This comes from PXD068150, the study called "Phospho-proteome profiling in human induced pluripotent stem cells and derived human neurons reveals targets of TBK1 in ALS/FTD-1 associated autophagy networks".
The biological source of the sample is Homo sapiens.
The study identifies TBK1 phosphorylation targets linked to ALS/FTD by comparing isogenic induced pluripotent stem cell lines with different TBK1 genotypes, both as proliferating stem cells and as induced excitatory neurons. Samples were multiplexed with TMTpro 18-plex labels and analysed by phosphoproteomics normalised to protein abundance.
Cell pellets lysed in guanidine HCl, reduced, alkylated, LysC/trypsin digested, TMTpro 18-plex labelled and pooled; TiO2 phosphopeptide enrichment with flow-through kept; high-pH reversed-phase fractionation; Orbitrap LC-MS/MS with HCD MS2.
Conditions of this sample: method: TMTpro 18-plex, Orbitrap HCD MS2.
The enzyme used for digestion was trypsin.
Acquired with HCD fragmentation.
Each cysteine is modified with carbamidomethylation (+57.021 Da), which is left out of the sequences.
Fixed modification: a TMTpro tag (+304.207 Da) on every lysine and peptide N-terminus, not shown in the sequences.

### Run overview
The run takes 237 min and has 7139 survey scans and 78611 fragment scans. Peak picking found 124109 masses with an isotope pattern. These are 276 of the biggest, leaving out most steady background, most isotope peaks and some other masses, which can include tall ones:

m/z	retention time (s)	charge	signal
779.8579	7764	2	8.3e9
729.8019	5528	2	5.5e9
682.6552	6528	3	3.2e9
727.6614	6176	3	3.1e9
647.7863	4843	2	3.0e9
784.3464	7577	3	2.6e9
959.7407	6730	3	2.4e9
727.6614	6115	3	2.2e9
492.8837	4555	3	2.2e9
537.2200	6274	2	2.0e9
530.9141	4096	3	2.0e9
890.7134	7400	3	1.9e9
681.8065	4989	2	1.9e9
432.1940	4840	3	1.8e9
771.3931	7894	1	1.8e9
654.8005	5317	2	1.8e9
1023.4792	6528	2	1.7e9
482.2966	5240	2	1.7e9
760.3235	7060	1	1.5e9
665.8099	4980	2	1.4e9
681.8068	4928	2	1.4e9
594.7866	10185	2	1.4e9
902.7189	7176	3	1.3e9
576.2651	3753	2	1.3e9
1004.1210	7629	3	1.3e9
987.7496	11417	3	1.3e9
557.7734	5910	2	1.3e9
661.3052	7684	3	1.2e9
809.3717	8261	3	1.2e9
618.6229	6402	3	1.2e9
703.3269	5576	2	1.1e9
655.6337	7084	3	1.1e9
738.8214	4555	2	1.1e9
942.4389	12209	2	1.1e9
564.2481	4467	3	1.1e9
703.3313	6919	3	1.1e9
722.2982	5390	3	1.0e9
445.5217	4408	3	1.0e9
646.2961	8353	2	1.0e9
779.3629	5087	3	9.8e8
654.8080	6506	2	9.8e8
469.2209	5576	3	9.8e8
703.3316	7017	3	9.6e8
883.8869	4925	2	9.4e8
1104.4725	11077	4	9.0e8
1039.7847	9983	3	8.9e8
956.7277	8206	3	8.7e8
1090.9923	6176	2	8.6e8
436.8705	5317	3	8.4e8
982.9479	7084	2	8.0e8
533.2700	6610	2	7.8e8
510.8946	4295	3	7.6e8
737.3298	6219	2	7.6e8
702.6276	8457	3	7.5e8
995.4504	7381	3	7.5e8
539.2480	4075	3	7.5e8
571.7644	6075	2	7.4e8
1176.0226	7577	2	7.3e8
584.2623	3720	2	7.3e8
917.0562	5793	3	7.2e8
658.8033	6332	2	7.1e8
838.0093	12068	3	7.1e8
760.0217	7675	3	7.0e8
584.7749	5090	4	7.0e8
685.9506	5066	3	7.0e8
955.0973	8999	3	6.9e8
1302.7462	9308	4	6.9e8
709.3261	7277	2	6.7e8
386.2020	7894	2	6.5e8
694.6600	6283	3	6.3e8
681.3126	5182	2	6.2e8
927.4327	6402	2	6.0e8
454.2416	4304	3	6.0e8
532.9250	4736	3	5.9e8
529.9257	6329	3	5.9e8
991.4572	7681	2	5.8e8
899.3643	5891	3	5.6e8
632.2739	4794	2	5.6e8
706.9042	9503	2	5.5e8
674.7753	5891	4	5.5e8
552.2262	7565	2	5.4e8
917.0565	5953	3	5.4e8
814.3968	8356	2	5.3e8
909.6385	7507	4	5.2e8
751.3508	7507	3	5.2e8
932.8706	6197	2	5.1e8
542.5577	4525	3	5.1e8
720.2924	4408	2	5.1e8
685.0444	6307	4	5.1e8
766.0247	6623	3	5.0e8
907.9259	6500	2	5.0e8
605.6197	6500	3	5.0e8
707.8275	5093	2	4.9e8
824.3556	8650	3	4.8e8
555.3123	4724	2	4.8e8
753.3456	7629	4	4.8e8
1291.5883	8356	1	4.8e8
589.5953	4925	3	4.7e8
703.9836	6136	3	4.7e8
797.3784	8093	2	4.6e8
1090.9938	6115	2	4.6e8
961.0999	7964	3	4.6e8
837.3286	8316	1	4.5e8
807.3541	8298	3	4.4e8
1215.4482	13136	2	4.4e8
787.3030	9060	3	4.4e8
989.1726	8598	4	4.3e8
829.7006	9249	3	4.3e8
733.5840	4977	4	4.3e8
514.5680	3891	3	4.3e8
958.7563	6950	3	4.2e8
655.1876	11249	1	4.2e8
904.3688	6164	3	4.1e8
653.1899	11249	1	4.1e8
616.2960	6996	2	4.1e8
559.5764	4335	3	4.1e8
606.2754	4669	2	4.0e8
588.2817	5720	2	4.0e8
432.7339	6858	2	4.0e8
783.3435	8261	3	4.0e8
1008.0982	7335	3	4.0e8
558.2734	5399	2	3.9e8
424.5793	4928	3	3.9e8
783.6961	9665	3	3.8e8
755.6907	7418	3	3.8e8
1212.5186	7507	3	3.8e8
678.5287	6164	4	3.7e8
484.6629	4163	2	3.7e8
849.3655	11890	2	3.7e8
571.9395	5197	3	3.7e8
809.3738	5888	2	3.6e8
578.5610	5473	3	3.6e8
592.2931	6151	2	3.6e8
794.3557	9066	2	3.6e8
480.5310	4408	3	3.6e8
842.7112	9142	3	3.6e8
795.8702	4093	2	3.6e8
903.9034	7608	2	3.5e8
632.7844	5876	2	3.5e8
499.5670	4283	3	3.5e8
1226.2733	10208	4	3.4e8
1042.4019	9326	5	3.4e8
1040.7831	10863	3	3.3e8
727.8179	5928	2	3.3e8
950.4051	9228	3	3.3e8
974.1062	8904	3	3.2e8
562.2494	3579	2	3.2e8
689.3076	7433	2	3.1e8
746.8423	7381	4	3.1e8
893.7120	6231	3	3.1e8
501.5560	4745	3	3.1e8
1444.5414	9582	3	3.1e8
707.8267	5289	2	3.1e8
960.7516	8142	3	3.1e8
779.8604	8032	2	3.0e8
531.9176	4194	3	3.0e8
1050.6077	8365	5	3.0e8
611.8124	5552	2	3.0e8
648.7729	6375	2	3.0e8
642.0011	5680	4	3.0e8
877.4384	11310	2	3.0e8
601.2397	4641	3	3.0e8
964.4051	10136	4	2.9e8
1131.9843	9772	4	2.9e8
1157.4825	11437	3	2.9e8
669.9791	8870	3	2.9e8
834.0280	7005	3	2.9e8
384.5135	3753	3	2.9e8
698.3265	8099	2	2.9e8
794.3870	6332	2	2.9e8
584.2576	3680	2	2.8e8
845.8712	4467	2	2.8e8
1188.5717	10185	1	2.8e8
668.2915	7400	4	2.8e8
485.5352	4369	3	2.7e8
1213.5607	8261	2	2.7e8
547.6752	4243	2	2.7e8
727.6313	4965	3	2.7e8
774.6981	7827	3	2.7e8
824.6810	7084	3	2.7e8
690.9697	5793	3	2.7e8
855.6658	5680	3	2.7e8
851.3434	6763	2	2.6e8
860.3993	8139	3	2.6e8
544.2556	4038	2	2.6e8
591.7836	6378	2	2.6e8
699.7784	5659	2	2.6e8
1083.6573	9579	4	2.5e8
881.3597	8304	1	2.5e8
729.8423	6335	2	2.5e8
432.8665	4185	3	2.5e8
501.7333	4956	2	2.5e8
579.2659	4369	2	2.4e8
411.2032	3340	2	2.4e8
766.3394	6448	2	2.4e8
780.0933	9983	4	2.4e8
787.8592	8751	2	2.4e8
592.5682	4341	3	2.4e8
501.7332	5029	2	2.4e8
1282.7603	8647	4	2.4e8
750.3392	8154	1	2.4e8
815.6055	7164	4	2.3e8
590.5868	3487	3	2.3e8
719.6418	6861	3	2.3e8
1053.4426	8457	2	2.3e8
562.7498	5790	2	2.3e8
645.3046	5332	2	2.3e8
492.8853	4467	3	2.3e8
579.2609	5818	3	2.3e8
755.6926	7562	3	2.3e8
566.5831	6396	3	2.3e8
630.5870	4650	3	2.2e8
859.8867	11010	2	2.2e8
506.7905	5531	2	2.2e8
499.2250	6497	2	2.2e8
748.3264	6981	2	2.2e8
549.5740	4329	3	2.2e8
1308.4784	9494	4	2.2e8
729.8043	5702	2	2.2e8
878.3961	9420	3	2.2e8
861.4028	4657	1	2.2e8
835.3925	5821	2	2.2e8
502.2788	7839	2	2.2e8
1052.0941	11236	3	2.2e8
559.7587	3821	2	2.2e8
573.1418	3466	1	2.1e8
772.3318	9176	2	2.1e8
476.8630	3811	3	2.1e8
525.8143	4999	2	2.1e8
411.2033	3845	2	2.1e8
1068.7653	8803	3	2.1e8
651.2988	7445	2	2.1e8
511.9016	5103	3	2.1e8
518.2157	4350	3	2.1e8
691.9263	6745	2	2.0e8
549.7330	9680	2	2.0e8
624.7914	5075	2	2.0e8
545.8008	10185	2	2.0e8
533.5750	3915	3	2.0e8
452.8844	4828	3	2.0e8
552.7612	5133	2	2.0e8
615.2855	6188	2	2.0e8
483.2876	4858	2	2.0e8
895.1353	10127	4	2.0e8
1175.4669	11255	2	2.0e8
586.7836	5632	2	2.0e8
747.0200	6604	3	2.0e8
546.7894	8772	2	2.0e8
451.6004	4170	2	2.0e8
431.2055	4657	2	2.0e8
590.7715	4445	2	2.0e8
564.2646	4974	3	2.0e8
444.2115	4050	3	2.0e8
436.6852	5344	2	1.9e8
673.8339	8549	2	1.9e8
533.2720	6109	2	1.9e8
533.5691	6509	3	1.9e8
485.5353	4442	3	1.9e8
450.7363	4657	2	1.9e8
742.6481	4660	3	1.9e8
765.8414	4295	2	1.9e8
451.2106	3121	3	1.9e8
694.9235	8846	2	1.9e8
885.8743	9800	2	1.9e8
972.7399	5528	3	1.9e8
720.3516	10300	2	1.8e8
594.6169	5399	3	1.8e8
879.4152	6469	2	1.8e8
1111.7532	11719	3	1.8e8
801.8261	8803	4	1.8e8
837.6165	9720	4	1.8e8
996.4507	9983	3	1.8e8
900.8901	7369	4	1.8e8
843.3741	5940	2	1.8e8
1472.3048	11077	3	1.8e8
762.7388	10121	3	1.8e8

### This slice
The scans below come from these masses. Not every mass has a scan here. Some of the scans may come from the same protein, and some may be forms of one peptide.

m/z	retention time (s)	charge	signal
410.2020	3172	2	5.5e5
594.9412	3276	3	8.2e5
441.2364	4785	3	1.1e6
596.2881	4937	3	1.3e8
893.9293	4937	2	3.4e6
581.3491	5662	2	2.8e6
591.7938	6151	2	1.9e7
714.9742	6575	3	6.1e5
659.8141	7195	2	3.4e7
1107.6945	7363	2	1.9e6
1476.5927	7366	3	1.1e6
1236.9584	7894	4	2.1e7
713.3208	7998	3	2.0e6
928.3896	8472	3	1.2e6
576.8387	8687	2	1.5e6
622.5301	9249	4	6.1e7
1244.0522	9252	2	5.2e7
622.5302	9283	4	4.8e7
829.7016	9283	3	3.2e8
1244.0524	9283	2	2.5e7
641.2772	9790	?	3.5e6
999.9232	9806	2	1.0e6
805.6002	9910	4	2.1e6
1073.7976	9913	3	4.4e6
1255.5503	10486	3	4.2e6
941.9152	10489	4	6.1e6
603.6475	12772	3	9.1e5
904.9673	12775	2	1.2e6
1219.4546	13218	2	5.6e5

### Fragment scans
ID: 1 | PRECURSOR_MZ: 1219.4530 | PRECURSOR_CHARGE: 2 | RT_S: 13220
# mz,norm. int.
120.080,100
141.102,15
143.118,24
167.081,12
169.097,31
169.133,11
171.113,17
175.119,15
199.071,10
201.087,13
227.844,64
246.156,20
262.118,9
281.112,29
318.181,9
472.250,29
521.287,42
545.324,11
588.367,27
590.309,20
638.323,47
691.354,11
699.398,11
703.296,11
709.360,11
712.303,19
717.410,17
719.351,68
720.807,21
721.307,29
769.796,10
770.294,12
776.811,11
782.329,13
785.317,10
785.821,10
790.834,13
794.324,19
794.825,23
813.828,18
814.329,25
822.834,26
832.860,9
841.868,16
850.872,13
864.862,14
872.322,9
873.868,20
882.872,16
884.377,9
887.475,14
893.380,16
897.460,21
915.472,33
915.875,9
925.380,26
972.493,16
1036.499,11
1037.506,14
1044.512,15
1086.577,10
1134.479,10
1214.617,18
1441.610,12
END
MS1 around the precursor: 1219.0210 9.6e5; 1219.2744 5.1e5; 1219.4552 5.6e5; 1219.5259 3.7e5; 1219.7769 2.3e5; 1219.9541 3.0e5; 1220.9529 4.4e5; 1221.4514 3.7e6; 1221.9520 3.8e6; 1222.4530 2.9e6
Annotation: -
Putative IDs: not identified

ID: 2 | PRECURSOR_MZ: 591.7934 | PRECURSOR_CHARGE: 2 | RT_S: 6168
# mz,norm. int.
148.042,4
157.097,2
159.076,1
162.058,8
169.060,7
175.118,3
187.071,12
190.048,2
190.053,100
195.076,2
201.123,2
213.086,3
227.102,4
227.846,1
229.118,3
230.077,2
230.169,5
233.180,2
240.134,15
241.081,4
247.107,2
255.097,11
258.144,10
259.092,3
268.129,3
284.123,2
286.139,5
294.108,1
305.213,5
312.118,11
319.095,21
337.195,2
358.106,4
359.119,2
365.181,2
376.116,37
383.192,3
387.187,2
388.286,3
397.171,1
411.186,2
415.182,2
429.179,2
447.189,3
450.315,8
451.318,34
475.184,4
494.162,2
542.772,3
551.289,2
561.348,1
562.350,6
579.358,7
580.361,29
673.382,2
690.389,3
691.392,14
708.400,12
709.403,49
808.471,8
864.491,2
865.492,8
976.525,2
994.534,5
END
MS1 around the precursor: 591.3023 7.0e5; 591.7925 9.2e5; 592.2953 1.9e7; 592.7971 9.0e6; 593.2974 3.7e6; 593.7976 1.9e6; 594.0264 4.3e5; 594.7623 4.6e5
Annotation: -
Putative IDs: no reliable match

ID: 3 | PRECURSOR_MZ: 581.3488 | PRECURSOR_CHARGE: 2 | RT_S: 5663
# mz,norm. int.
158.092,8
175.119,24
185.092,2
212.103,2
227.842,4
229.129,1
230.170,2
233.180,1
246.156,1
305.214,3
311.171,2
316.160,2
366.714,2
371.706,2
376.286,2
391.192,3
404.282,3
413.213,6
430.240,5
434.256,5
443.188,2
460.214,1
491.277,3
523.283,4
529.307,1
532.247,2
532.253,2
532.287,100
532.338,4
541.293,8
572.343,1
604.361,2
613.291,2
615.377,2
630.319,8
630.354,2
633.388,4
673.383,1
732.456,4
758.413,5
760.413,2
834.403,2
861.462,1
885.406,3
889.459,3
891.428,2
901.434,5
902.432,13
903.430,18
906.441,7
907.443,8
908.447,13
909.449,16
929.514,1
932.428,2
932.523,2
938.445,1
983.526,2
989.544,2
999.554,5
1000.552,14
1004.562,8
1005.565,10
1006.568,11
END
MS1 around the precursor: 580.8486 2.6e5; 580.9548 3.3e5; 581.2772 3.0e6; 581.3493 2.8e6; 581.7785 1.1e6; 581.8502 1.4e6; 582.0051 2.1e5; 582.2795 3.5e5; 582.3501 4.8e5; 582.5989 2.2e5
Annotation: y1 +R (175.119), y2 +A (246.156), y4 +PS (430.240), y5 +V (529.307), y6 +T (630.354), y7 +Q (758.413), b1 +V (404.282), b2 +Q (532.338), b3 +T (633.388), b4 +V (732.456), y1-NH3 (158.092), y2-NH3 (229.129), y3-NH3 (316.160), y4-NH3 (413.213), b3-H2O (615.377), a1 (376.286), p-H2O++ (572.343), tag ion (305.214)
Putative IDs:
* VQTVPSAR [near certain, 99%]
Source protein: Speckle targeted PIP5K1A-regulated poly(A) polymerase (TUT1, Q9H6E5)

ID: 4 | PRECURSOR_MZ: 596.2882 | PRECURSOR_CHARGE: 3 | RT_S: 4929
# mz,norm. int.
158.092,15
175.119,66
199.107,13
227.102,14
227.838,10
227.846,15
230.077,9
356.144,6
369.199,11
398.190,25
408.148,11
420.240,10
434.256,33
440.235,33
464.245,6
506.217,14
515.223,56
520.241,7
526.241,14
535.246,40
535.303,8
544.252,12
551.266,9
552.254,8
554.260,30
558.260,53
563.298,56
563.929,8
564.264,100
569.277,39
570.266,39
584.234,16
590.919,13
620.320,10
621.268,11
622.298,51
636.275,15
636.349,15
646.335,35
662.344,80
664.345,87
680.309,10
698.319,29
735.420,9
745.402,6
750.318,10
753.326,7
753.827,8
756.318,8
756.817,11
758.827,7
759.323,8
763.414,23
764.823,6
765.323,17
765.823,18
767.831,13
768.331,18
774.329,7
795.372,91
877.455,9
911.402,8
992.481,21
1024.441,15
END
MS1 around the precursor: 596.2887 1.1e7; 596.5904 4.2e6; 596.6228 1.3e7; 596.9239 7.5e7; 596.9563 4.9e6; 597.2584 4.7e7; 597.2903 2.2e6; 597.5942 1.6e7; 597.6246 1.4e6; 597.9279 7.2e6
Annotation: y1 +R (175.119), y3 +GH (369.199), y4 +A (440.235), y5 +E (569.277), y6 +E (698.319), y7 +P (795.372), y7++ (398.190), y9 +ND (1024.441), b1 +E (434.256), b2 +E (563.298), b3 +T (664.345), b4 +V (763.414), b5 +N (877.455), b6 +D (992.481), y1-NH3 (158.092), y5-H2O (551.266), y5-NH3 (552.254), y6-H2O (680.309), b3-H2O (646.335), b4-H2O (745.402), a2 (535.303), a3 (636.349), a4 (735.420), int. PE-CO (199.107), int. PE (227.102), int. ND (230.077), int. PEE (356.144)
Putative IDs:
* EETVNDPEEAGHR [near certain, 99%]
Source protein: Nucleolar protein 56 (NOP56, O00567)

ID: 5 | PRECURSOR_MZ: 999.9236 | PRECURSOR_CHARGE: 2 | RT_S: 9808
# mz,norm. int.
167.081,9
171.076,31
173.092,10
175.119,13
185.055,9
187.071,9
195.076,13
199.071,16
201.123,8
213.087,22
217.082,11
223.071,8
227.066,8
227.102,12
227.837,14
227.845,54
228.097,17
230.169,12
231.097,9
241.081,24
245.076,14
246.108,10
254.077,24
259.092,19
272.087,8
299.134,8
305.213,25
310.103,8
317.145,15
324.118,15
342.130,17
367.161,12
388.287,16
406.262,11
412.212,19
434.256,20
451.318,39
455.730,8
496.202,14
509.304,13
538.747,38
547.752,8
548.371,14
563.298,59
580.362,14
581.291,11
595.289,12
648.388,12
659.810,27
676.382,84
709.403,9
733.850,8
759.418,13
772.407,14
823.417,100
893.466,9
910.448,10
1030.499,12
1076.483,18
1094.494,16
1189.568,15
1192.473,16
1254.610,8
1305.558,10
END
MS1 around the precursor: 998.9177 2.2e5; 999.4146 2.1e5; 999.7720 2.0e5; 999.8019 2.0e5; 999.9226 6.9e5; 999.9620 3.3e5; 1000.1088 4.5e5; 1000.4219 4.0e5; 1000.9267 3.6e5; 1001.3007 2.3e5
Annotation: b1 +E (434.256), b2 +E (563.298), b3 +L (676.382), b4 +M(ox) (823.417), b5 +S (910.448), b7 +S(ph)D (1192.473), b8 +L (1305.558), y3-H2O (246.108), y4-H2O (317.145), b4-CH4SO (759.418), b7-H3PO4 (1094.494), a1 (406.262), a3 (648.388), tag ion (305.213)
Putative IDs:
* EELM(ox)SS(ph)DLEETAGST [near certain, 98%]
Source protein: Nucleolar protein 56 (NOP56, O00567)

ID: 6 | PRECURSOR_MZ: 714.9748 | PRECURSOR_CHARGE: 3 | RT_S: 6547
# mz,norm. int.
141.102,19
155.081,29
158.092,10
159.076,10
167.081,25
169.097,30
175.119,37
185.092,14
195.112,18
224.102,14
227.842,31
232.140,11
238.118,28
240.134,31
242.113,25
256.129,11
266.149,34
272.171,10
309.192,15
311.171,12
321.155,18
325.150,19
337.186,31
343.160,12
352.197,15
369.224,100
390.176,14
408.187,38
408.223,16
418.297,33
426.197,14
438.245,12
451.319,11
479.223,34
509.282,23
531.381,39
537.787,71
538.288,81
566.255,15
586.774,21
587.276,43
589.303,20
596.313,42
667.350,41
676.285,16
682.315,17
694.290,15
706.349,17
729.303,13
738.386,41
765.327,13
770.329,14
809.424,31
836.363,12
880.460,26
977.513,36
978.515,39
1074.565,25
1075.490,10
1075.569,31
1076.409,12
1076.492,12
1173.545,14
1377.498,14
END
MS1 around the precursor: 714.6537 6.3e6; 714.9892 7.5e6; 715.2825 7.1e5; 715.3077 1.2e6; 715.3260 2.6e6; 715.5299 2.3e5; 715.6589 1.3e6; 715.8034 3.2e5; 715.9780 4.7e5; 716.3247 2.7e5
Annotation: y1 +R (175.119), y2 +G (232.140), y6 (676.285), b1 +L (418.297), b2 +I (531.381), y1-NH3 (158.092), y10-H3PO4 (1076.409), y13-H3PO4 (1377.498), p-H3PO4+++ (682.315)
Putative IDs:
* LIHGEDSDS(ph)EGEEEGR [toss-up, 50%]
* LIHGEDS(ph)DSEGEEEGR [toss-up, 40%]
The peaks do not settle the modification site.
Source protein: (E3-independent) E2 ubiquitin-conjugating enzyme (UBE2O, Q9C0C9)

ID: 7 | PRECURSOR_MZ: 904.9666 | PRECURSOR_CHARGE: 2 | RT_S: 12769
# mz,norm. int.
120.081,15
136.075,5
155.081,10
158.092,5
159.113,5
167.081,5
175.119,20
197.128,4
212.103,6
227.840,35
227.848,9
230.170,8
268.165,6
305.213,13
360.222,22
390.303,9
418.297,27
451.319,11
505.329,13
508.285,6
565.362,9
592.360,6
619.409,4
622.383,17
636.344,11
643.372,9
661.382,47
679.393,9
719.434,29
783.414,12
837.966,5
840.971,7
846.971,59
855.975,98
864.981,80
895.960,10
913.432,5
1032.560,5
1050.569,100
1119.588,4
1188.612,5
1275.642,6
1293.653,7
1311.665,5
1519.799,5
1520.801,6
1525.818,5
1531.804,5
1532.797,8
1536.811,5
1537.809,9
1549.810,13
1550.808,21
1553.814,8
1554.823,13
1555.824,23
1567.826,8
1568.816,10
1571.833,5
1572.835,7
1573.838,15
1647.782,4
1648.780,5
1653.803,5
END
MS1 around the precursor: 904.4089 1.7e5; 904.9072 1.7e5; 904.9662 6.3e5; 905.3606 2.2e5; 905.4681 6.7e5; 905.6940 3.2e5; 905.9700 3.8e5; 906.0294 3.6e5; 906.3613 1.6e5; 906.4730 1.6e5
Annotation: y1 +R (175.119), y4 +FSV (508.285), y6 +GA (636.344), y7 +F (783.414), y10 +PGL (1050.569), b1 +L (418.297), b2 +S (505.329), b3 +S (592.360), b6 +S(ph)PG (913.432), y1-NH3 (158.092), y10-H2O (1032.560), y11-H3PO4 (1119.588), y13-H3PO4 (1293.653), b4-H3PO4 (661.382), a1 (390.303), p-H3PO4++ (855.975), p-H2O++ (895.960), int. PG (155.081), int. PGL (268.165), F immonium (120.081), tag ion (305.213)
Putative IDs:
* LSSS(ph)PGLFGAFSVR [near certain, 99%]
Source protein: Regulation of nuclear pre-mRNA domain-containing protein 2 (RPRD2, Q5VT52)

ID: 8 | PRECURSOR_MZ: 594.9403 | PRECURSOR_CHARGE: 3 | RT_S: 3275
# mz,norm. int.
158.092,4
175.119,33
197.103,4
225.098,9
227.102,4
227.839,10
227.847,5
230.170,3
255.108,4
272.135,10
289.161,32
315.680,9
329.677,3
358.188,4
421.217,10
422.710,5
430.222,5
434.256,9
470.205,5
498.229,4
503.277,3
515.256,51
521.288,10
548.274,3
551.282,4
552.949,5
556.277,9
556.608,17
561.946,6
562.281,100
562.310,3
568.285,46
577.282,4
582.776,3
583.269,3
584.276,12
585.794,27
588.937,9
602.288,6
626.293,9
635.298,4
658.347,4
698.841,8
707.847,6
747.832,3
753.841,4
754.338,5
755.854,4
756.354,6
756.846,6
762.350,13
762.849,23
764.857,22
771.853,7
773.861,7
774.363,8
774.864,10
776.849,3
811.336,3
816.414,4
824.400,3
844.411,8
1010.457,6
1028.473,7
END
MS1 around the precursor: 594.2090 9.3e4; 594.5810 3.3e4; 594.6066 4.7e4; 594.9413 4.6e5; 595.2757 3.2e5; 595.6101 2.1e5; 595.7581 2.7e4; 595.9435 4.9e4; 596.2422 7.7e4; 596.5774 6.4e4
Annotation: y1 +R (175.119), y2 +N (289.161), y4 +PE (515.256), y7++ +TRS(ph) (470.205), b1 +E (434.256), b2 +S (521.288), b3 +H (658.347), b3++ (329.677), b4++ +G (358.188), b5 +E (844.411), b5++ (422.710), b7++ +TR (551.282), b10++ +S(ph)PE (747.832), y1-NH3 (158.092), y2-NH3 (272.135), y4-NH3 (498.229), y5-H3PO4 (584.276), y7-H3PO4++ (421.217), y10-H3PO4++ (582.776), y11-H3PO4++ (626.293), b2-H2O (503.277), b8-H3PO4++ (585.794), b10-H3PO4++ (698.841), a5 (816.414), p-H3PO4+++ (562.281), p-H2O+++ (588.937), int. SH-CO (197.103), int. SH (225.098), int. PE (227.102)
Putative IDs:
* ESHGETRS(ph)PENR [near certain, 98%]
Source protein: G patch domain and ankyrin repeat-containing protein 1 (GPANK1, O95872)

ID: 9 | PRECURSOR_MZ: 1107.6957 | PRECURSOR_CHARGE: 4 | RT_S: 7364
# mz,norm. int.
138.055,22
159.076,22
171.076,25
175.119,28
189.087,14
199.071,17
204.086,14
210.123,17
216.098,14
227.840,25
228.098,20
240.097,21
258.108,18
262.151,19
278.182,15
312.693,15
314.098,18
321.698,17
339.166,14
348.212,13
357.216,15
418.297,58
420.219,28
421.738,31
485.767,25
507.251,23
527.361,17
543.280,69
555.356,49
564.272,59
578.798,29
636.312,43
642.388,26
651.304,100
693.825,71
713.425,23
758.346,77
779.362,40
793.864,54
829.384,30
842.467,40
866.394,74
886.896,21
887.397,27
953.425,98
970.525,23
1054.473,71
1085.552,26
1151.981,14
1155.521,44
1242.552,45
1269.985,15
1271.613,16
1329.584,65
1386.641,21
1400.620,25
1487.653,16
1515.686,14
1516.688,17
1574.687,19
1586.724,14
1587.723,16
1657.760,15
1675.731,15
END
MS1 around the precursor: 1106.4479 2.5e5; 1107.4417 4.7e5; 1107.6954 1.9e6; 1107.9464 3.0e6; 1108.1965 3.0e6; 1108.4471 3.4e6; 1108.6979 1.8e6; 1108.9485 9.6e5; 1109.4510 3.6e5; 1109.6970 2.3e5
Annotation: y1 +R (175.119), y2 +S (262.151), y4 +GT (420.219), y5 +S (507.251), y6 +G (564.272), y7 +S (651.304), y8 +Q (779.362), y9 +S (866.394), y10 +S (953.425), y11 +T (1054.473), y12 +T (1155.521), y13 +S (1242.552), y14 +S (1329.584), y15 +A (1400.620), y16 +S (1487.653), y17 +S (1574.687), y18 +T (1675.731), b1 +L (418.297), b2 +H (555.356), b2++ (278.182), b3 +S (642.388), b3++ (321.698), b4 +A (713.425), b4++ (357.216), b5 +E (842.467), b5++ (421.738), b6 +Q (970.525), b6++ (485.767), b7 +D (1085.552), b7++ (543.280), b8++ +A (578.798), b9 +D (1271.613), b9++ (636.312), b10 +D (1386.641), b10++ (693.825), b11 +E (1515.686), b11++ (758.346), b12 +A (1586.724), b12++ (793.864), b13 +A (1657.760), b13++ (829.384), b14++ +D (886.896), b3-H2O++ (312.693), b4-H2O++ (348.212), b19-NH3++ (1151.981), a2 (527.361), int. SA (159.076), int. TS-H2O (171.076), int. TS (189.087), int. SQ (216.098), int. EQ-H2O (240.097), int. EQ (258.108), b14++ M+1 (887.397), b11 M+1 (1516.688), b12 M+1 (1587.723)
Putative IDs:
* LHSAEQDADDEAADDTDDTS(ph)S(ph)VTSSASSTTSSQSGSGTSR [long shot, 35%]
* LHSAEQDADDEAADDTDDT(ph)S(ph)SVTSSASSTTSSQSGSGTSR [long shot, 20%]
* LHSAEQDADDEAADDT(ph)DDTS(ph)SVTSSASSTTSSQSGSGTSR [long shot, 15%]
* LHSAEQDADDEAADDT(ph)DDTSS(ph)VTSSASSTTSSQSGSGTSR [long shot, 15%]
The peaks do not settle the modification site.
Source protein: (E3-independent) E2 ubiquitin-conjugating enzyme (UBE2O, Q9C0C9)

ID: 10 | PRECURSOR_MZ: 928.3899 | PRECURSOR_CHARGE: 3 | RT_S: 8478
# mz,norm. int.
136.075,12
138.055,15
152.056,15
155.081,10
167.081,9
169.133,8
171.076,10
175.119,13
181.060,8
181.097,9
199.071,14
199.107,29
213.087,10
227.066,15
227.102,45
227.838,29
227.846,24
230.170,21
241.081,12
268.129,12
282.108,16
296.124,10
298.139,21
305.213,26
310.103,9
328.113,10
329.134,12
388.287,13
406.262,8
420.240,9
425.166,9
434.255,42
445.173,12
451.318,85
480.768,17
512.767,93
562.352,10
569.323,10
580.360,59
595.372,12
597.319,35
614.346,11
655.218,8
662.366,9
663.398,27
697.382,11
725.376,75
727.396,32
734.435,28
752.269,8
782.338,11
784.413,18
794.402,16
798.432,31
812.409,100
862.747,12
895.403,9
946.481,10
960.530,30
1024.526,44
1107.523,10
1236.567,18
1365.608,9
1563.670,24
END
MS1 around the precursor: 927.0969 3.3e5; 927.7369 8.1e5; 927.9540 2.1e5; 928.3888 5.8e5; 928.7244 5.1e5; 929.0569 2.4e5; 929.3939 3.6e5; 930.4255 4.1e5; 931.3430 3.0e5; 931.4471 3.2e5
Annotation: y1 +K (451.318), y2 +E (580.360), y3 +M(ox) (727.396), y4 +A (798.432), y6 +PE (1024.526), y6++ (512.767), b1 +E (434.255), b2 +Y (597.319), b3 +Q (725.376), b4 +S (812.409), y2-H2O (562.352), y3-CH4SO (663.398), y4-CH4SO (734.435), y6-CH4SO (960.530), y6-CH4SO++ (480.768), b4-H2O (794.402), b7-H3PO4 (1107.523), b8-H3PO4 (1236.567), b9-H3PO4 (1365.608), a1 (406.262), a2 (569.323), a3 (697.382), a4 (784.413), int. EP-CO (199.107), int. EP (227.102), int. PEA (298.139), int. PEAM(ox) (445.173), Y immonium (136.075), tag ion (305.213)
Putative IDs:
* EYQSPS(ph)EEES(ph)EPEAM(ox)EK [very likely, 95%]
* EYQS(ph)PSEEES(ph)EPEAM(ox)EK [long shot, 5%]
The peaks do not settle the modification site.
Source protein: Lethal(3)malignant brain tumor-like protein 1 (L3MBTL1, Q9Y468)

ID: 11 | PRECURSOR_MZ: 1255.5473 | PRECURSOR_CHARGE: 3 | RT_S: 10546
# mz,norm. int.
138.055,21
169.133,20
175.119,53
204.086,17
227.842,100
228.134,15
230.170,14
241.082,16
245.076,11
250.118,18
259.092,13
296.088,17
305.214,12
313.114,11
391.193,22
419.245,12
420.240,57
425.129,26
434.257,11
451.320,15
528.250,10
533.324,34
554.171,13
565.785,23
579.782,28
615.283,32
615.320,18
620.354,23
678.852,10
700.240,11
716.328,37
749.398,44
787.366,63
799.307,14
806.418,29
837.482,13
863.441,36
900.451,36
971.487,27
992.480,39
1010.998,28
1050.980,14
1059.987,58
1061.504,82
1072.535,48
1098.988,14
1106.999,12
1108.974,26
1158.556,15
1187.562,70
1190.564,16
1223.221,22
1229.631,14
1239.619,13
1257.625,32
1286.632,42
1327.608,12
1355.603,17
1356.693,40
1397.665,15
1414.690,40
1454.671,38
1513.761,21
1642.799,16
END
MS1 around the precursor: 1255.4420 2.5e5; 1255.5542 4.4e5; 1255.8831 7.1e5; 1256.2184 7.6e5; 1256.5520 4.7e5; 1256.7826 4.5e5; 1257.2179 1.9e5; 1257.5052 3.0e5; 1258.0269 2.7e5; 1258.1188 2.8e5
Annotation: y1 +R (175.119), y3 +TD (391.193), y4 +H (528.250), y5 +S (615.283), y6 +T (716.328), y7 +A (787.366), y8 +L (900.451), y9 +A (971.487), y10 +T (1072.535), y11 +D (1187.562), y12 +V (1286.632), y13 +Q (1414.690), y14 +V (1513.761), y15 +E (1642.799), b1 +D (420.240), b2 +I (533.324), b3 +S (620.354), b4 +E (749.398), b5 +G (806.418), b6 +G (863.441), b7 +E (992.480), b10 +S(ph)PV (1355.603), b11 +V (1454.671), y13-NH3 (1397.665), y20-H3PO4++ (1106.999), b8-H3PO4 (1061.504), b9-H3PO4 (1158.556), b10-H3PO4 (1257.625), b11-H3PO4 (1356.693), a10 (1327.608), int. VQ (228.134), int. EE-H2O (241.082), int. DE (245.076), int. EE (259.092), tag ion (305.214)
Putative IDs:
* DISEGGES(ph)PVVQS(ph)DEEEVQVDTALATSHTDR [near certain, 99%]
Source protein: Dysbindin (DTNBP1, Q96EV8)

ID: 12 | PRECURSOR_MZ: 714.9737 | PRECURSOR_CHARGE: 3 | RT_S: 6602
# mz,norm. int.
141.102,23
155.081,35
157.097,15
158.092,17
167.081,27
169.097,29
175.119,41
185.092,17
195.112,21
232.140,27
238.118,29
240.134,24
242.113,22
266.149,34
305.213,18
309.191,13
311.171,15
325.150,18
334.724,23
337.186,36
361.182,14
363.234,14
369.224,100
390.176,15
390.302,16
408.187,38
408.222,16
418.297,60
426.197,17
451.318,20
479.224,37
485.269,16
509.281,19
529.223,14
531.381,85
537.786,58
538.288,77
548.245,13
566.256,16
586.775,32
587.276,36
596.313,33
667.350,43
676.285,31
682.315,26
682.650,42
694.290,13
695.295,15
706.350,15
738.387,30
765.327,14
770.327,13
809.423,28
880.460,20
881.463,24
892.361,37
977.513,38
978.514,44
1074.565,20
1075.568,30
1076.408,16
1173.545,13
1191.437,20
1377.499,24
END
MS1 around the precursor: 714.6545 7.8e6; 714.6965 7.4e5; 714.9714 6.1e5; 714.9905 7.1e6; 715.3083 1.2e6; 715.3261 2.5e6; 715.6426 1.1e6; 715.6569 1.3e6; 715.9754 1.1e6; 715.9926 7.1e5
Annotation: y1 +R (175.119), y2 +G (232.140), y3 +E (361.182), y6 +GEE (676.285), y8 +SE (892.361), b1 +L (418.297), b2 +I (531.381), b3++ +H (334.724), b4++ +G (363.234), b6++ +ED (485.269), y1-NH3 (158.092), y10-H3PO4 (1076.408), y11-H3PO4 (1191.437), y13-H3PO4 (1377.499), a1 (390.302), p-H3PO4+++ (682.315), tag ion (305.213), p-H3PO4+++ M+1 (682.650)
Putative IDs:
* LIHGEDS(ph)DSEGEEEGR [near certain, 98%]
Source protein: (E3-independent) E2 ubiquitin-conjugating enzyme (UBE2O, Q9C0C9)

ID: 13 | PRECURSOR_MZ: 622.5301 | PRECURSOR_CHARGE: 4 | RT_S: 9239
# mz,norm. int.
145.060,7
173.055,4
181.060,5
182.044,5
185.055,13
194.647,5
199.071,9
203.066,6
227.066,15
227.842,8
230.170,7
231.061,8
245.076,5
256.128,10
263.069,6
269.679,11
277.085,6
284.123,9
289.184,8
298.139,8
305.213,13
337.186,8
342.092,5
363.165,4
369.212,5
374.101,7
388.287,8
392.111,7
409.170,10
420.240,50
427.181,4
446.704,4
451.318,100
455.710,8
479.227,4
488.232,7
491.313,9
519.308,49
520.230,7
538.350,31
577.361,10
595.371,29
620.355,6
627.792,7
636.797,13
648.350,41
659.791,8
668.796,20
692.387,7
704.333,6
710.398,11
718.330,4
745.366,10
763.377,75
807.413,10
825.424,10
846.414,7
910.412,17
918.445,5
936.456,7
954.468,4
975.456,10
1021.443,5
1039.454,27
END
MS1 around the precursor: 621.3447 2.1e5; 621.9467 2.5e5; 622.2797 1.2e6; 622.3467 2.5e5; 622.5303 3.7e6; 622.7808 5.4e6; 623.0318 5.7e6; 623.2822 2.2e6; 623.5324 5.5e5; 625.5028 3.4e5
Annotation: y1 +K (451.318), y2 +S (538.350), y2++ (269.679), y3 +G (595.371), y4 +D (710.398), y5 +D (825.424), y6 +E (954.468), b1 +D (420.240), b2 +V (519.308), b3 +E (648.350), b4 +D (763.377), b5 +M(ox) (910.412), b6 +E (1039.454), y3-H2O (577.361), y3-H2O++ (289.184), y4-H2O (692.387), y5-H2O (807.413), y6-H2O (936.456), b4-H2O (745.366), b5-CH4SO (846.414), b6-CH4SO (975.456), b6-H2O (1021.443), a2 (491.313), a3 (620.355), int. GS (145.060), int. DG (173.055), int. DD-CO (203.066), int. ED-H2O (227.066), int. DD (231.061), int. ED (245.076), int. DM(ox) (263.069), int. M(ox)E (277.085), int. EDM(ox)-H2O (374.101), int. EDM(ox) (392.111), tag ion (305.213)
Putative IDs:
* DVEDM(ox)ELS(ph)DVEDDGSK [near certain, 99%]
Source protein: Regulation of nuclear pre-mRNA domain-containing protein 2 (RPRD2, Q5VT52)

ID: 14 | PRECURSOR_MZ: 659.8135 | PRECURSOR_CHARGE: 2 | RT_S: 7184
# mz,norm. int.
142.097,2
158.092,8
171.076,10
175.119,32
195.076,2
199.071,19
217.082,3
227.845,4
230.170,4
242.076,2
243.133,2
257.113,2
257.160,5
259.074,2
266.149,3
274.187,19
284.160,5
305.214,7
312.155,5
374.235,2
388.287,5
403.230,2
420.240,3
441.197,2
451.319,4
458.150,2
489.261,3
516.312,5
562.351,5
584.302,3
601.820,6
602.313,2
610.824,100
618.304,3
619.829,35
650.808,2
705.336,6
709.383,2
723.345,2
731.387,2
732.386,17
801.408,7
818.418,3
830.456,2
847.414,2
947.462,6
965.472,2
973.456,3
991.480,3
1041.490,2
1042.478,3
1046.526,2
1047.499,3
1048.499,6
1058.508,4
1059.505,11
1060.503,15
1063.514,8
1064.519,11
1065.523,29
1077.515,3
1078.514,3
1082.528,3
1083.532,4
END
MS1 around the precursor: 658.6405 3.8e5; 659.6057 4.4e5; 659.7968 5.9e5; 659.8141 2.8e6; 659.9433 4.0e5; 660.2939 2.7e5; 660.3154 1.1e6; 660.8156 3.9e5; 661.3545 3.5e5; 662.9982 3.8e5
Annotation: y1 +R (175.119), y2 +V (274.187), y3 +E (403.230), y4 +L (516.312), y6 +SE (732.386), y7 +D (847.414), y1-NH3 (158.092), y2-NH3 (257.160), b2-H3PO4 (489.261), b4-H3PO4 (705.336), b5-H3PO4 (818.418), b6-H3PO4 (947.462), b7-H3PO4 (1046.526), p-H3PO4++ (610.824), p-H2O++ (650.808), int. SE-H2O (199.071), int. SE (217.082), int. EL (243.133), tag ion (305.214)
Putative IDs:
* S(ph)DSELEVR [near certain, 99%]
Source protein: Phosphatidate phosphatase LPIN3 (LPIN3, Q9BQK8)

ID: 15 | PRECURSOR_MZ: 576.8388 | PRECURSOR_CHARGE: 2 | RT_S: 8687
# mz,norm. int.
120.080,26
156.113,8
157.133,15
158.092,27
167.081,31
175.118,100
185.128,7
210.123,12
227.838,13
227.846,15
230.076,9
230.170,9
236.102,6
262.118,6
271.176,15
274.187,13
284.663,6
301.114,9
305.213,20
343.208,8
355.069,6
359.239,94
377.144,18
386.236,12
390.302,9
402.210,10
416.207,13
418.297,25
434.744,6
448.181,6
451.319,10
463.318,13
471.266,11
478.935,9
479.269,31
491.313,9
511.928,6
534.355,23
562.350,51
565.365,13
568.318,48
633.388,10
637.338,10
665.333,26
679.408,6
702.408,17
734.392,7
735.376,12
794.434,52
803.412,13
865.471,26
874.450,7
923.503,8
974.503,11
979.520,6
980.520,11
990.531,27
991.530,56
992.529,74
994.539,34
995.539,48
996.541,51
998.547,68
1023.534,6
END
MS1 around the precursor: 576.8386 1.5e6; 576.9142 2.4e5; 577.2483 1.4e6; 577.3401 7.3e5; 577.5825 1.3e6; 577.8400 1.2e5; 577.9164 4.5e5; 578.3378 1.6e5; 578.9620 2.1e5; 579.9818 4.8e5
Annotation: y1 +R (175.118), y3 +AI (359.239), y6 +FND (735.376), b1 +L (418.297), b2 +F (565.365), b3 +N (679.408), b4 +D (794.434), b5 +A (865.471), y1-NH3 (158.092), y2-NH3 (271.176), a1 (390.302), p-NH3++ (568.318), int. NDA (301.114), int. FND (377.144), int. FNDA (448.181), F immonium (120.080), tag ion (305.213)
Putative IDs:
* LFNDAIR [near certain, 99%]
Source protein: Rab-like protein 2A (RABL2A, Q9UBK7) (or a close relative)

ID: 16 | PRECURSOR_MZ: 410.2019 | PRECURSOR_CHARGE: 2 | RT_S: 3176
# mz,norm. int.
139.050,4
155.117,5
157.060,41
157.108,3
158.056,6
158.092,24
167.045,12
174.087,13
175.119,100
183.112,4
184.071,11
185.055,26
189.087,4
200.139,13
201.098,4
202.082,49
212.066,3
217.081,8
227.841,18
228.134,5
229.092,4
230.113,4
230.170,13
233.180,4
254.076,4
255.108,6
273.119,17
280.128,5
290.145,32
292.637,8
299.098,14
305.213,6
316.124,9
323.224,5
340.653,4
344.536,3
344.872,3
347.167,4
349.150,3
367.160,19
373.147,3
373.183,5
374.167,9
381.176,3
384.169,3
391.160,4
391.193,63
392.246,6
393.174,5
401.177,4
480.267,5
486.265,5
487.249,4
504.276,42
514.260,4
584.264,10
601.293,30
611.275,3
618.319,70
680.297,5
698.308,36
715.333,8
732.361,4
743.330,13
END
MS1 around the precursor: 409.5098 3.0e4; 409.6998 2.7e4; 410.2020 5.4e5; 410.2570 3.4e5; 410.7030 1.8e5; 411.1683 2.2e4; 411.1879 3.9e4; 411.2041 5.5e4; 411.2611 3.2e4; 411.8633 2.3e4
Annotation: -
Putative IDs: none found

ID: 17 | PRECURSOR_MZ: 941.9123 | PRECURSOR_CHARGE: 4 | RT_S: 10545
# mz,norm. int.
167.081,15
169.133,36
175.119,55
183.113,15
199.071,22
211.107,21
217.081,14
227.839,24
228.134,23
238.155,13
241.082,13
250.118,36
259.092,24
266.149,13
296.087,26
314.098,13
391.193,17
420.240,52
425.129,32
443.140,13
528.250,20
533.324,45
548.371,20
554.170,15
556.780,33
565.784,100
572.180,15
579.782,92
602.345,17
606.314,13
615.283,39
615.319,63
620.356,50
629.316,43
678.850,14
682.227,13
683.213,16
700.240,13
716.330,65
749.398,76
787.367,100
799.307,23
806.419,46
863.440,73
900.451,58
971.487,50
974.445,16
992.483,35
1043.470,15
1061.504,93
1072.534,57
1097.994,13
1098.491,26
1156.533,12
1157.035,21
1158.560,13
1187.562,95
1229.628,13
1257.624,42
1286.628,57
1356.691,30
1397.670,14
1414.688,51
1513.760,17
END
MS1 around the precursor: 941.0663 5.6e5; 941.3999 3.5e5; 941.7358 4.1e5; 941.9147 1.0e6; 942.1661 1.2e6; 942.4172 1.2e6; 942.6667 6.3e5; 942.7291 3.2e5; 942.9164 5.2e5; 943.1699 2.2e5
The same neutral mass as scan 11, at another charge and at about the same time. Recurring here: that scan's y7, y8, y9, y10, y11, y12, y13 and y14.
Annotation: y1 +R (175.119), y3 +TD (391.193), y4 +H (528.250), y5 +S (615.283), y6 +T (716.330), y7 +A (787.367), y8 +L (900.451), y9 +A (971.487), y10 +T (1072.534), y11 +D (1187.562), y12 +V (1286.628), y13 +Q (1414.688), y14 +V (1513.760), b1 +D (420.240), b2 +I (533.324), b3 +S (620.356), b4 +E (749.398), b5 +G (806.419), b6 +G (863.440), b7 +E (992.483), y13-NH3 (1397.670), y21-H3PO4++ (1156.533), b3-H2O (602.345), b8-H3PO4 (1061.504), b9-H3PO4 (1158.560), b10-H3PO4 (1257.624), b11-H3PO4 (1356.691), int. SE-H2O (199.071), int. SE (217.081), int. VQ (228.134), int. EE-H2O (241.082), int. EE (259.092), y21-H3PO4++ M+1 (1157.035)
Putative IDs:
* DISEGGES(ph)PVVQS(ph)DEEEVQVDTALATSHTDR [near certain, 99%]
Source protein: Dysbindin (DTNBP1, Q96EV8)

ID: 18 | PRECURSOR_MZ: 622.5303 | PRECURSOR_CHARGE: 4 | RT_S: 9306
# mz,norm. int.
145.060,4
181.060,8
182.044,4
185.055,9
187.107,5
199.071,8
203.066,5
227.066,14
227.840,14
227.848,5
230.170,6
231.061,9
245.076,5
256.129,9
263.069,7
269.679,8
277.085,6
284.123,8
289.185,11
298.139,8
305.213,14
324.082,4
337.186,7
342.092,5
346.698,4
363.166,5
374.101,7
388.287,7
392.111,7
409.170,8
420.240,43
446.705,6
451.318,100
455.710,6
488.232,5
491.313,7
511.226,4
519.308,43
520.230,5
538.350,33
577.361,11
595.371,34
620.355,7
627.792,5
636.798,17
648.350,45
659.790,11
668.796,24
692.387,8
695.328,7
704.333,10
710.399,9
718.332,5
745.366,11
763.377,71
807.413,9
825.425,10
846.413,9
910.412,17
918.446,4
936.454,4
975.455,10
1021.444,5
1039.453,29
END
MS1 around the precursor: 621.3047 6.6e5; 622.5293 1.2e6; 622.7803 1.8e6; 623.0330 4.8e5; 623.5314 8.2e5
The same precursor as scan 13. The peaks in common include that scan's b5, b6, y1, y2, y2++, y3, y4 and y5.
Annotation: y1 +K (451.318), y2 +S (538.350), y2++ (269.679), y3 +G (595.371), y4 +D (710.399), y5 +D (825.425), b1 +D (420.240), b2 +V (519.308), b3 +E (648.350), b4 +D (763.377), b5 +M(ox) (910.412), b6 +E (1039.453), y3-H2O (577.361), y3-H2O++ (289.185), y4-H2O (692.387), y4-H2O++ (346.698), y5-H2O (807.413), y6-H2O (936.454), b4-H2O (745.366), b5-CH4SO (846.413), b6-CH4SO (975.455), b6-H2O (1021.444), a2 (491.313), a3 (620.355), int. GS (145.060), int. DD-CO (203.066), int. ED-H2O (227.066), int. DD (231.061), int. ED (245.076), int. DM(ox) (263.069), int. M(ox)E (277.085), int. EDM(ox)-H2O (374.101), int. EDM(ox) (392.111), tag ion (305.213)
Putative IDs:
* DVEDM(ox)ELS(ph)DVEDDGSK [near certain, 99%]
Source protein: Regulation of nuclear pre-mRNA domain-containing protein 2 (RPRD2, Q5VT52)

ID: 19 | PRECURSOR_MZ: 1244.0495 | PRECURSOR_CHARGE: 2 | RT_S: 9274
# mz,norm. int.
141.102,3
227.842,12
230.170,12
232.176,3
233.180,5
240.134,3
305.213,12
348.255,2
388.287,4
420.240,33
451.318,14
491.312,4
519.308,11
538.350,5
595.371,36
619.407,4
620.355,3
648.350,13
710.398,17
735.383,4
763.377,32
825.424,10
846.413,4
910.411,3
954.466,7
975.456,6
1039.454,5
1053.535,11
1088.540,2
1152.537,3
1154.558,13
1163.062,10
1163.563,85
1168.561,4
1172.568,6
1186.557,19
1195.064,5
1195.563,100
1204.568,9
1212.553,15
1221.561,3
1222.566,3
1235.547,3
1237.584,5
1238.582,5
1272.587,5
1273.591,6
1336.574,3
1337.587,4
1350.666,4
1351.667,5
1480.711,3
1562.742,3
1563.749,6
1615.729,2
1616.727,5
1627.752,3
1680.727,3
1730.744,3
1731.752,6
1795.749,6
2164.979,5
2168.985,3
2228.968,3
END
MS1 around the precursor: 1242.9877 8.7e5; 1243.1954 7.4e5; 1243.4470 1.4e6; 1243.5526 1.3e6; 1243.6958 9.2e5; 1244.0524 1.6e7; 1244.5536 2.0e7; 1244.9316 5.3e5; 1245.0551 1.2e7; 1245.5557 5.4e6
The same neutral mass as scan 13, at another charge. The peaks in common include that scan's b5, b6, y1, y2, y3, y4, y5 and y6.
Annotation: y1 +K (451.318), y2 +S (538.350), y3 +G (595.371), y4 +D (710.398), y5 +D (825.424), y6 +E (954.466), y7 +V (1053.535), y8 +D (1168.561), b1 +D (420.240), b2 +V (519.308), b3 +E (648.350), b4 +D (763.377), b5 +M(ox) (910.411), b6 +E (1039.454), b7 +L (1152.537), y9-H3PO4 (1237.584), y10-H3PO4 (1350.666), b5-CH4SO (846.413), b6-CH4SO (975.456), b7-CH4SO (1088.540), b8-H3PO4 (1221.561), b9-H3PO4 (1336.574), a2 (491.312), a3 (620.355), a4 (735.383), p-H3PO4++ (1195.064), tag ion (305.213), b8-H3PO4 M+1 (1222.566), y9-H3PO4 M+1 (1238.582), b9-H3PO4 M+1 (1337.587), y10-H3PO4 M+1 (1351.667)
Putative IDs:
* DVEDM(ox)ELS(ph)DVEDDGSK [near certain, 99%]
Source protein: Regulation of nuclear pre-mRNA domain-containing protein 2 (RPRD2, Q5VT52)

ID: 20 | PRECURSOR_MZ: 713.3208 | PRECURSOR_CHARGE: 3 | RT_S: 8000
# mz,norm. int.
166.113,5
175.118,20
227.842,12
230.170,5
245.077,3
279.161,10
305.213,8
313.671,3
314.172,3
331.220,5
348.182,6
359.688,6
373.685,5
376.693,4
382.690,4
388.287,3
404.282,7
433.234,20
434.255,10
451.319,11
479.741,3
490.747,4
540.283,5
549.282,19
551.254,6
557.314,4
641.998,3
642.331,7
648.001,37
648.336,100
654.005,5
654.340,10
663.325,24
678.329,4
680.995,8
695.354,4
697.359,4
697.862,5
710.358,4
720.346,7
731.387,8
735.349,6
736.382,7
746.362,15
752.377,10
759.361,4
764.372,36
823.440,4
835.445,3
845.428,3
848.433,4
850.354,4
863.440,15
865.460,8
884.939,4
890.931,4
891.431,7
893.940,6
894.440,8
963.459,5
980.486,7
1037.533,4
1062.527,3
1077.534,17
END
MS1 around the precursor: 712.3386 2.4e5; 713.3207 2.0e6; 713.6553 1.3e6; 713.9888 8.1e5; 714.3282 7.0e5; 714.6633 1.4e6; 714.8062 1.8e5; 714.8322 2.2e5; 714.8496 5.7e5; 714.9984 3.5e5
Annotation: y1 +R (175.118), y2 +R (331.220), y2++ (166.113), y4 +PE (557.314), y4++ (279.161), b1 +E (434.255), b2 +D (549.282), b3 +N (663.325), b4 +T (764.372), b5 +V (863.440), b7 +VD (1077.534), y4-NH3 (540.283), y5-H3PO4++ (313.671), y7-H3PO4 (850.354), b4-H2O (746.362), b5-H2O (845.428), a4 (736.382), a5 (835.445), int. VVD (314.172), tag ion (305.213)
Putative IDs:
* EDNTVVDIGS(ph)S(ph)PERR [near certain, 99%]
Source protein: Zinc finger protein 875 (ZNF875, P10072)

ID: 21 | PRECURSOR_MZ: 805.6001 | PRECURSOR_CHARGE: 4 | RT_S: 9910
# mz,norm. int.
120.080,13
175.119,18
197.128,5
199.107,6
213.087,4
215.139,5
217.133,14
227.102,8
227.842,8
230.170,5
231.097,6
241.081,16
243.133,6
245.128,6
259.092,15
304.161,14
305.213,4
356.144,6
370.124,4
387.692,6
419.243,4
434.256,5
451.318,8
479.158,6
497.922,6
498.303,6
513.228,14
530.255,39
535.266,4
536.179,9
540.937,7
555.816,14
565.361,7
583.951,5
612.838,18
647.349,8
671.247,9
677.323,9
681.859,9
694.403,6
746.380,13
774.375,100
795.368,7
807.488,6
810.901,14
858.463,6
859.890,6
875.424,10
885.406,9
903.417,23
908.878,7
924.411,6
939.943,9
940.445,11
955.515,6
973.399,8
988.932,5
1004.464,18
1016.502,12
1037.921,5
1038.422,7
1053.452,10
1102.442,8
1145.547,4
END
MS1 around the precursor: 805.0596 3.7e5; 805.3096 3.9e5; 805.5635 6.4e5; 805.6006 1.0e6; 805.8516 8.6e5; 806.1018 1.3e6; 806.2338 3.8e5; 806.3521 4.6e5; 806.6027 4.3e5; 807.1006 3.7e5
Annotation: y1 +R (175.119), y2 +E (304.161), y4 +PE (530.255), y5 +F (677.323), y6 +P (774.375), y6++ (387.692), y7 +E (903.417), y8 +I (1016.502), y9 +E (1145.547), b1 +E (434.256), b3++ +KE (498.303), b4++ +D (555.816), b5++ +N (612.838), b9++ (908.878), b10++ +E (973.399), b11++ +E (1037.921), b12++ +E (1102.442), y4-NH3 (513.228), y7-H2O (885.406), b6-H3PO4++ (647.349), b8-H3PO4++ (795.368), b9-H3PO4++ (859.890), b10-H3PO4++ (924.411), b11-H3PO4++ (988.932), b12-H3PO4++ (1053.452), int. EP-CO (199.107), int. EI-CO (215.139), int. PF-CO (217.133), int. EP (227.102), int. EE-CO (231.097), int. EE-H2O (241.081), int. EI (243.133), int. PF (245.128), int. EE (259.092), int. PEE (356.144), F immonium (120.080), tag ion (305.213), b11++ M+1 (1038.422)
Putative IDs:
* EKEDNS(ph)S(ph)EEEEEIEPFPEER [near certain, 99%]
Source protein: AT-rich interactive domain-containing protein 4B (ARID4B, Q4LE39)

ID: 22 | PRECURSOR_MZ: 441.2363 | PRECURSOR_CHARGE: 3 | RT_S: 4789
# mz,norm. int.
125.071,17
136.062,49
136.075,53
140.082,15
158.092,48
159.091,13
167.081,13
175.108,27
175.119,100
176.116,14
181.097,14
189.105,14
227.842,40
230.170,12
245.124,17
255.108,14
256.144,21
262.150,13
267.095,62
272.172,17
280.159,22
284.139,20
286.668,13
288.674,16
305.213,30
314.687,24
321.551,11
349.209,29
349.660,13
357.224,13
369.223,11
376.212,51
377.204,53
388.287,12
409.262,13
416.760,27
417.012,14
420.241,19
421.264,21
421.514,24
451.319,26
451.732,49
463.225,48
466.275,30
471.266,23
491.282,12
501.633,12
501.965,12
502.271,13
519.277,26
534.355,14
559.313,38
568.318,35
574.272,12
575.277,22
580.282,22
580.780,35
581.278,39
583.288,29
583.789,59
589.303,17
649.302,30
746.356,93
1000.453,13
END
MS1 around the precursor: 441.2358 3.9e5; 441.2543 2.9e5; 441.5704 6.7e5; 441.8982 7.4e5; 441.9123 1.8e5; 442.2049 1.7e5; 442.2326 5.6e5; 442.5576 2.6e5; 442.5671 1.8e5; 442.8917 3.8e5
Annotation: y1 +R (175.119), y2 +S (262.150), y4 +SN (463.225), y5 +W (649.302), y6 +P (746.356), y7++ +R (451.732), b1 +D (420.241), b2++ +R (288.674), y1-NH3 (158.092), y2-NH3 (245.124), b2-NH3 (559.313), b2-NH3++ (280.159), W immonium (159.091), tag ion (305.213)
Putative IDs:
* DRPWSNSR [near certain, 99%]
Source protein: CDC42 small effector protein 1 (CDC42SE1, Q9NRR8)

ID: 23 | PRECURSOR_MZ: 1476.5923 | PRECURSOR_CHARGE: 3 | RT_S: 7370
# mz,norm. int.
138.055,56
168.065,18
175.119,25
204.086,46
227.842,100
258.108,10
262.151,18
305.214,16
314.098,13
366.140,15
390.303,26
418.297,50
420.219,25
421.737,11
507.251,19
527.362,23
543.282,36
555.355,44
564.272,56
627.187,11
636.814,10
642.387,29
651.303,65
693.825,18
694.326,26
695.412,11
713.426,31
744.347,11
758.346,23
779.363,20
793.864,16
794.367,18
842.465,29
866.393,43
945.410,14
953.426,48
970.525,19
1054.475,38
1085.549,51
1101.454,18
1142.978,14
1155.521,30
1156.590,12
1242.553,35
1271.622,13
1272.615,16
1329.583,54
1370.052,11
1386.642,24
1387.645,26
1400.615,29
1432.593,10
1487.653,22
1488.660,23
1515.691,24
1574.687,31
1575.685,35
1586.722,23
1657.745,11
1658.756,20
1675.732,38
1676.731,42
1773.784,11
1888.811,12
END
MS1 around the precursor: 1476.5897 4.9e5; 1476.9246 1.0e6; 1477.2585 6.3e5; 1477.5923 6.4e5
Annotation: y1 +R (175.119), y2 +S (262.151), y4 +GT (420.219), y5 +S (507.251), y6 +G (564.272), y7 +S (651.303), y8 +Q (779.363), y9 +S (866.393), y10 +S (953.426), y11 +T (1054.475), y12 +T (1155.521), y13 +S (1242.553), y14 +S (1329.583), y15 +A (1400.615), y16 +S (1487.653), y17 +S (1574.687), y18 +T (1675.732), b1 +L (418.297), b2 +H (555.355), b3 +S (642.387), b4 +A (713.426), b5 +E (842.465), b5++ (421.737), b6 +Q (970.525), b7 +D (1085.549), b7++ (543.282), b8 +A (1156.590), b9 +D (1271.622), b10 +D (1386.642), b10++ (693.825), b11 +E (1515.691), b11++ (758.346), b12 +A (1586.722), b12++ (793.864), b13 +A (1657.745), b4-H2O (695.412), a1 (390.303), a2 (527.362), int. EQ (258.108), tag ion (305.214), b10++ M+1 (694.326), b12++ M+1 (794.367), b9 M+1 (1272.615), b10 M+1 (1387.645), y16 M+1 (1488.660), y17 M+1 (1575.685), b13 M+1 (1658.756), y18 M+1 (1676.731)
Putative IDs:
* LHSAEQDADDEAADDT(ph)DDTS(ph)SVTSSASSTTSSQSGSGTSR [long shot, 25%]
* LHSAEQDADDEAADDT(ph)DDTSS(ph)VTSSASSTTSSQSGSGTSR [long shot, 20%]
* LHSAEQDADDEAADDTDDT(ph)S(ph)SVTSSASSTTSSQSGSGTSR [long shot, 20%]
* LHSAEQDADDEAADDTDDT(ph)SS(ph)VTSSASSTTSSQSGSGTSR [long shot, 15%]
The peaks do not settle the modification site.
Source protein: (E3-independent) E2 ubiquitin-conjugating enzyme (UBE2O, Q9C0C9), if the peptide is right

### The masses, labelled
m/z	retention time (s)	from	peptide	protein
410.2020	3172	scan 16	not assigned	-
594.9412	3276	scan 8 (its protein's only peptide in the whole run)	ESHGETRS(ph)PENR	GPANK1 (rests on one peptide)
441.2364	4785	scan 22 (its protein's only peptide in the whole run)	DRPWSNSR	CDC42SE1 (rests on one peptide)
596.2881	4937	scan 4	EETVNDPEEAGHR	NOP56
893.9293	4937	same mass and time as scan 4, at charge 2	EETVNDPEEAGHR	NOP56
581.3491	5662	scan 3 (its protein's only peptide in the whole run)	VQTVPSAR	TUT1 (rests on one peptide)
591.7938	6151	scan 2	not assigned	-
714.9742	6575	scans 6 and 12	LIHGEDS(ph)DSEGEEEGR	UBE2O
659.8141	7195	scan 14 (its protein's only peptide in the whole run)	S(ph)DSELEVR	LPIN3 (rests on one peptide)
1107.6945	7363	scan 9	LHSAEQDADDEAADDTDDTS(ph)S(ph)VTSSASSTTSSQSGSGTSR (site uncertain)	UBE2O
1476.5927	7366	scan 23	LHSAEQDADDEAADDT(ph)DDTS(ph)SVTSSASSTTSSQSGSGTSR (only a guess)	UBE2O, if the peptide is right
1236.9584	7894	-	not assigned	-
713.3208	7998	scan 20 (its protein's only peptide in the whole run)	EDNTVVDIGS(ph)S(ph)PERR	ZNF875 (rests on one peptide)
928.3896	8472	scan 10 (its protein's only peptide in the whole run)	EYQSPS(ph)EEES(ph)EPEAM(ox)EK (site uncertain)	L3MBTL1 (rests on one peptide)
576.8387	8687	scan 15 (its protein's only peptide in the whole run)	LFNDAIR	RABL2A (or a close relative) (rests on one peptide)
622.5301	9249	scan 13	DVEDM(ox)ELS(ph)DVEDDGSK	RPRD2
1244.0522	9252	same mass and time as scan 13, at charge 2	DVEDM(ox)ELS(ph)DVEDDGSK	RPRD2
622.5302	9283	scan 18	DVEDM(ox)ELS(ph)DVEDDGSK	RPRD2
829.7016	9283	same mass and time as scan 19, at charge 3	DVEDM(ox)ELS(ph)DVEDDGSK	RPRD2
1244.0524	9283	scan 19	DVEDM(ox)ELS(ph)DVEDDGSK	RPRD2
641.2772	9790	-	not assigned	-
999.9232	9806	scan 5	EELM(ox)SS(ph)DLEETAGST	NOP56
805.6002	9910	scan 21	EKEDNS(ph)S(ph)EEEEEIEPFPEER	ARID4B
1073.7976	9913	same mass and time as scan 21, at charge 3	EKEDNS(ph)S(ph)EEEEEIEPFPEER	ARID4B
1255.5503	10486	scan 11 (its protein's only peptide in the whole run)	DISEGGES(ph)PVVQS(ph)DEEEVQVDTALATSHTDR	DTNBP1 (rests on one peptide)
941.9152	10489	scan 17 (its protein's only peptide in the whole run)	DISEGGES(ph)PVVQS(ph)DEEEVQVDTALATSHTDR	DTNBP1 (rests on one peptide)
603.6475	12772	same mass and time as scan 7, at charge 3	LSSS(ph)PGLFGAFSVR	RPRD2
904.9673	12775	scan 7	LSSS(ph)PGLFGAFSVR	RPRD2
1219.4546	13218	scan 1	not assigned	-

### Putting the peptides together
- Scans 4 and 5: 2 peptides of Nucleolar protein 56 (NOP56, O00567). These scans cover residues 515-529 and 541-553 of its 594 residues.
- Scans 6, 9 and 12: 2 peptides of (E3-independent) E2 ubiquitin-conjugating enzyme (UBE2O, Q9C0C9). These scans cover residues 81-96 and 473-512 of its 1292 residues. Scan 23 may belong here too.
- Scans 7, 13, 18 and 19: 2 peptides of Regulation of nuclear pre-mRNA domain-containing protein 2 (RPRD2, Q5VT52). These scans cover residues 367-382 and 906-919 of its 1461 residues.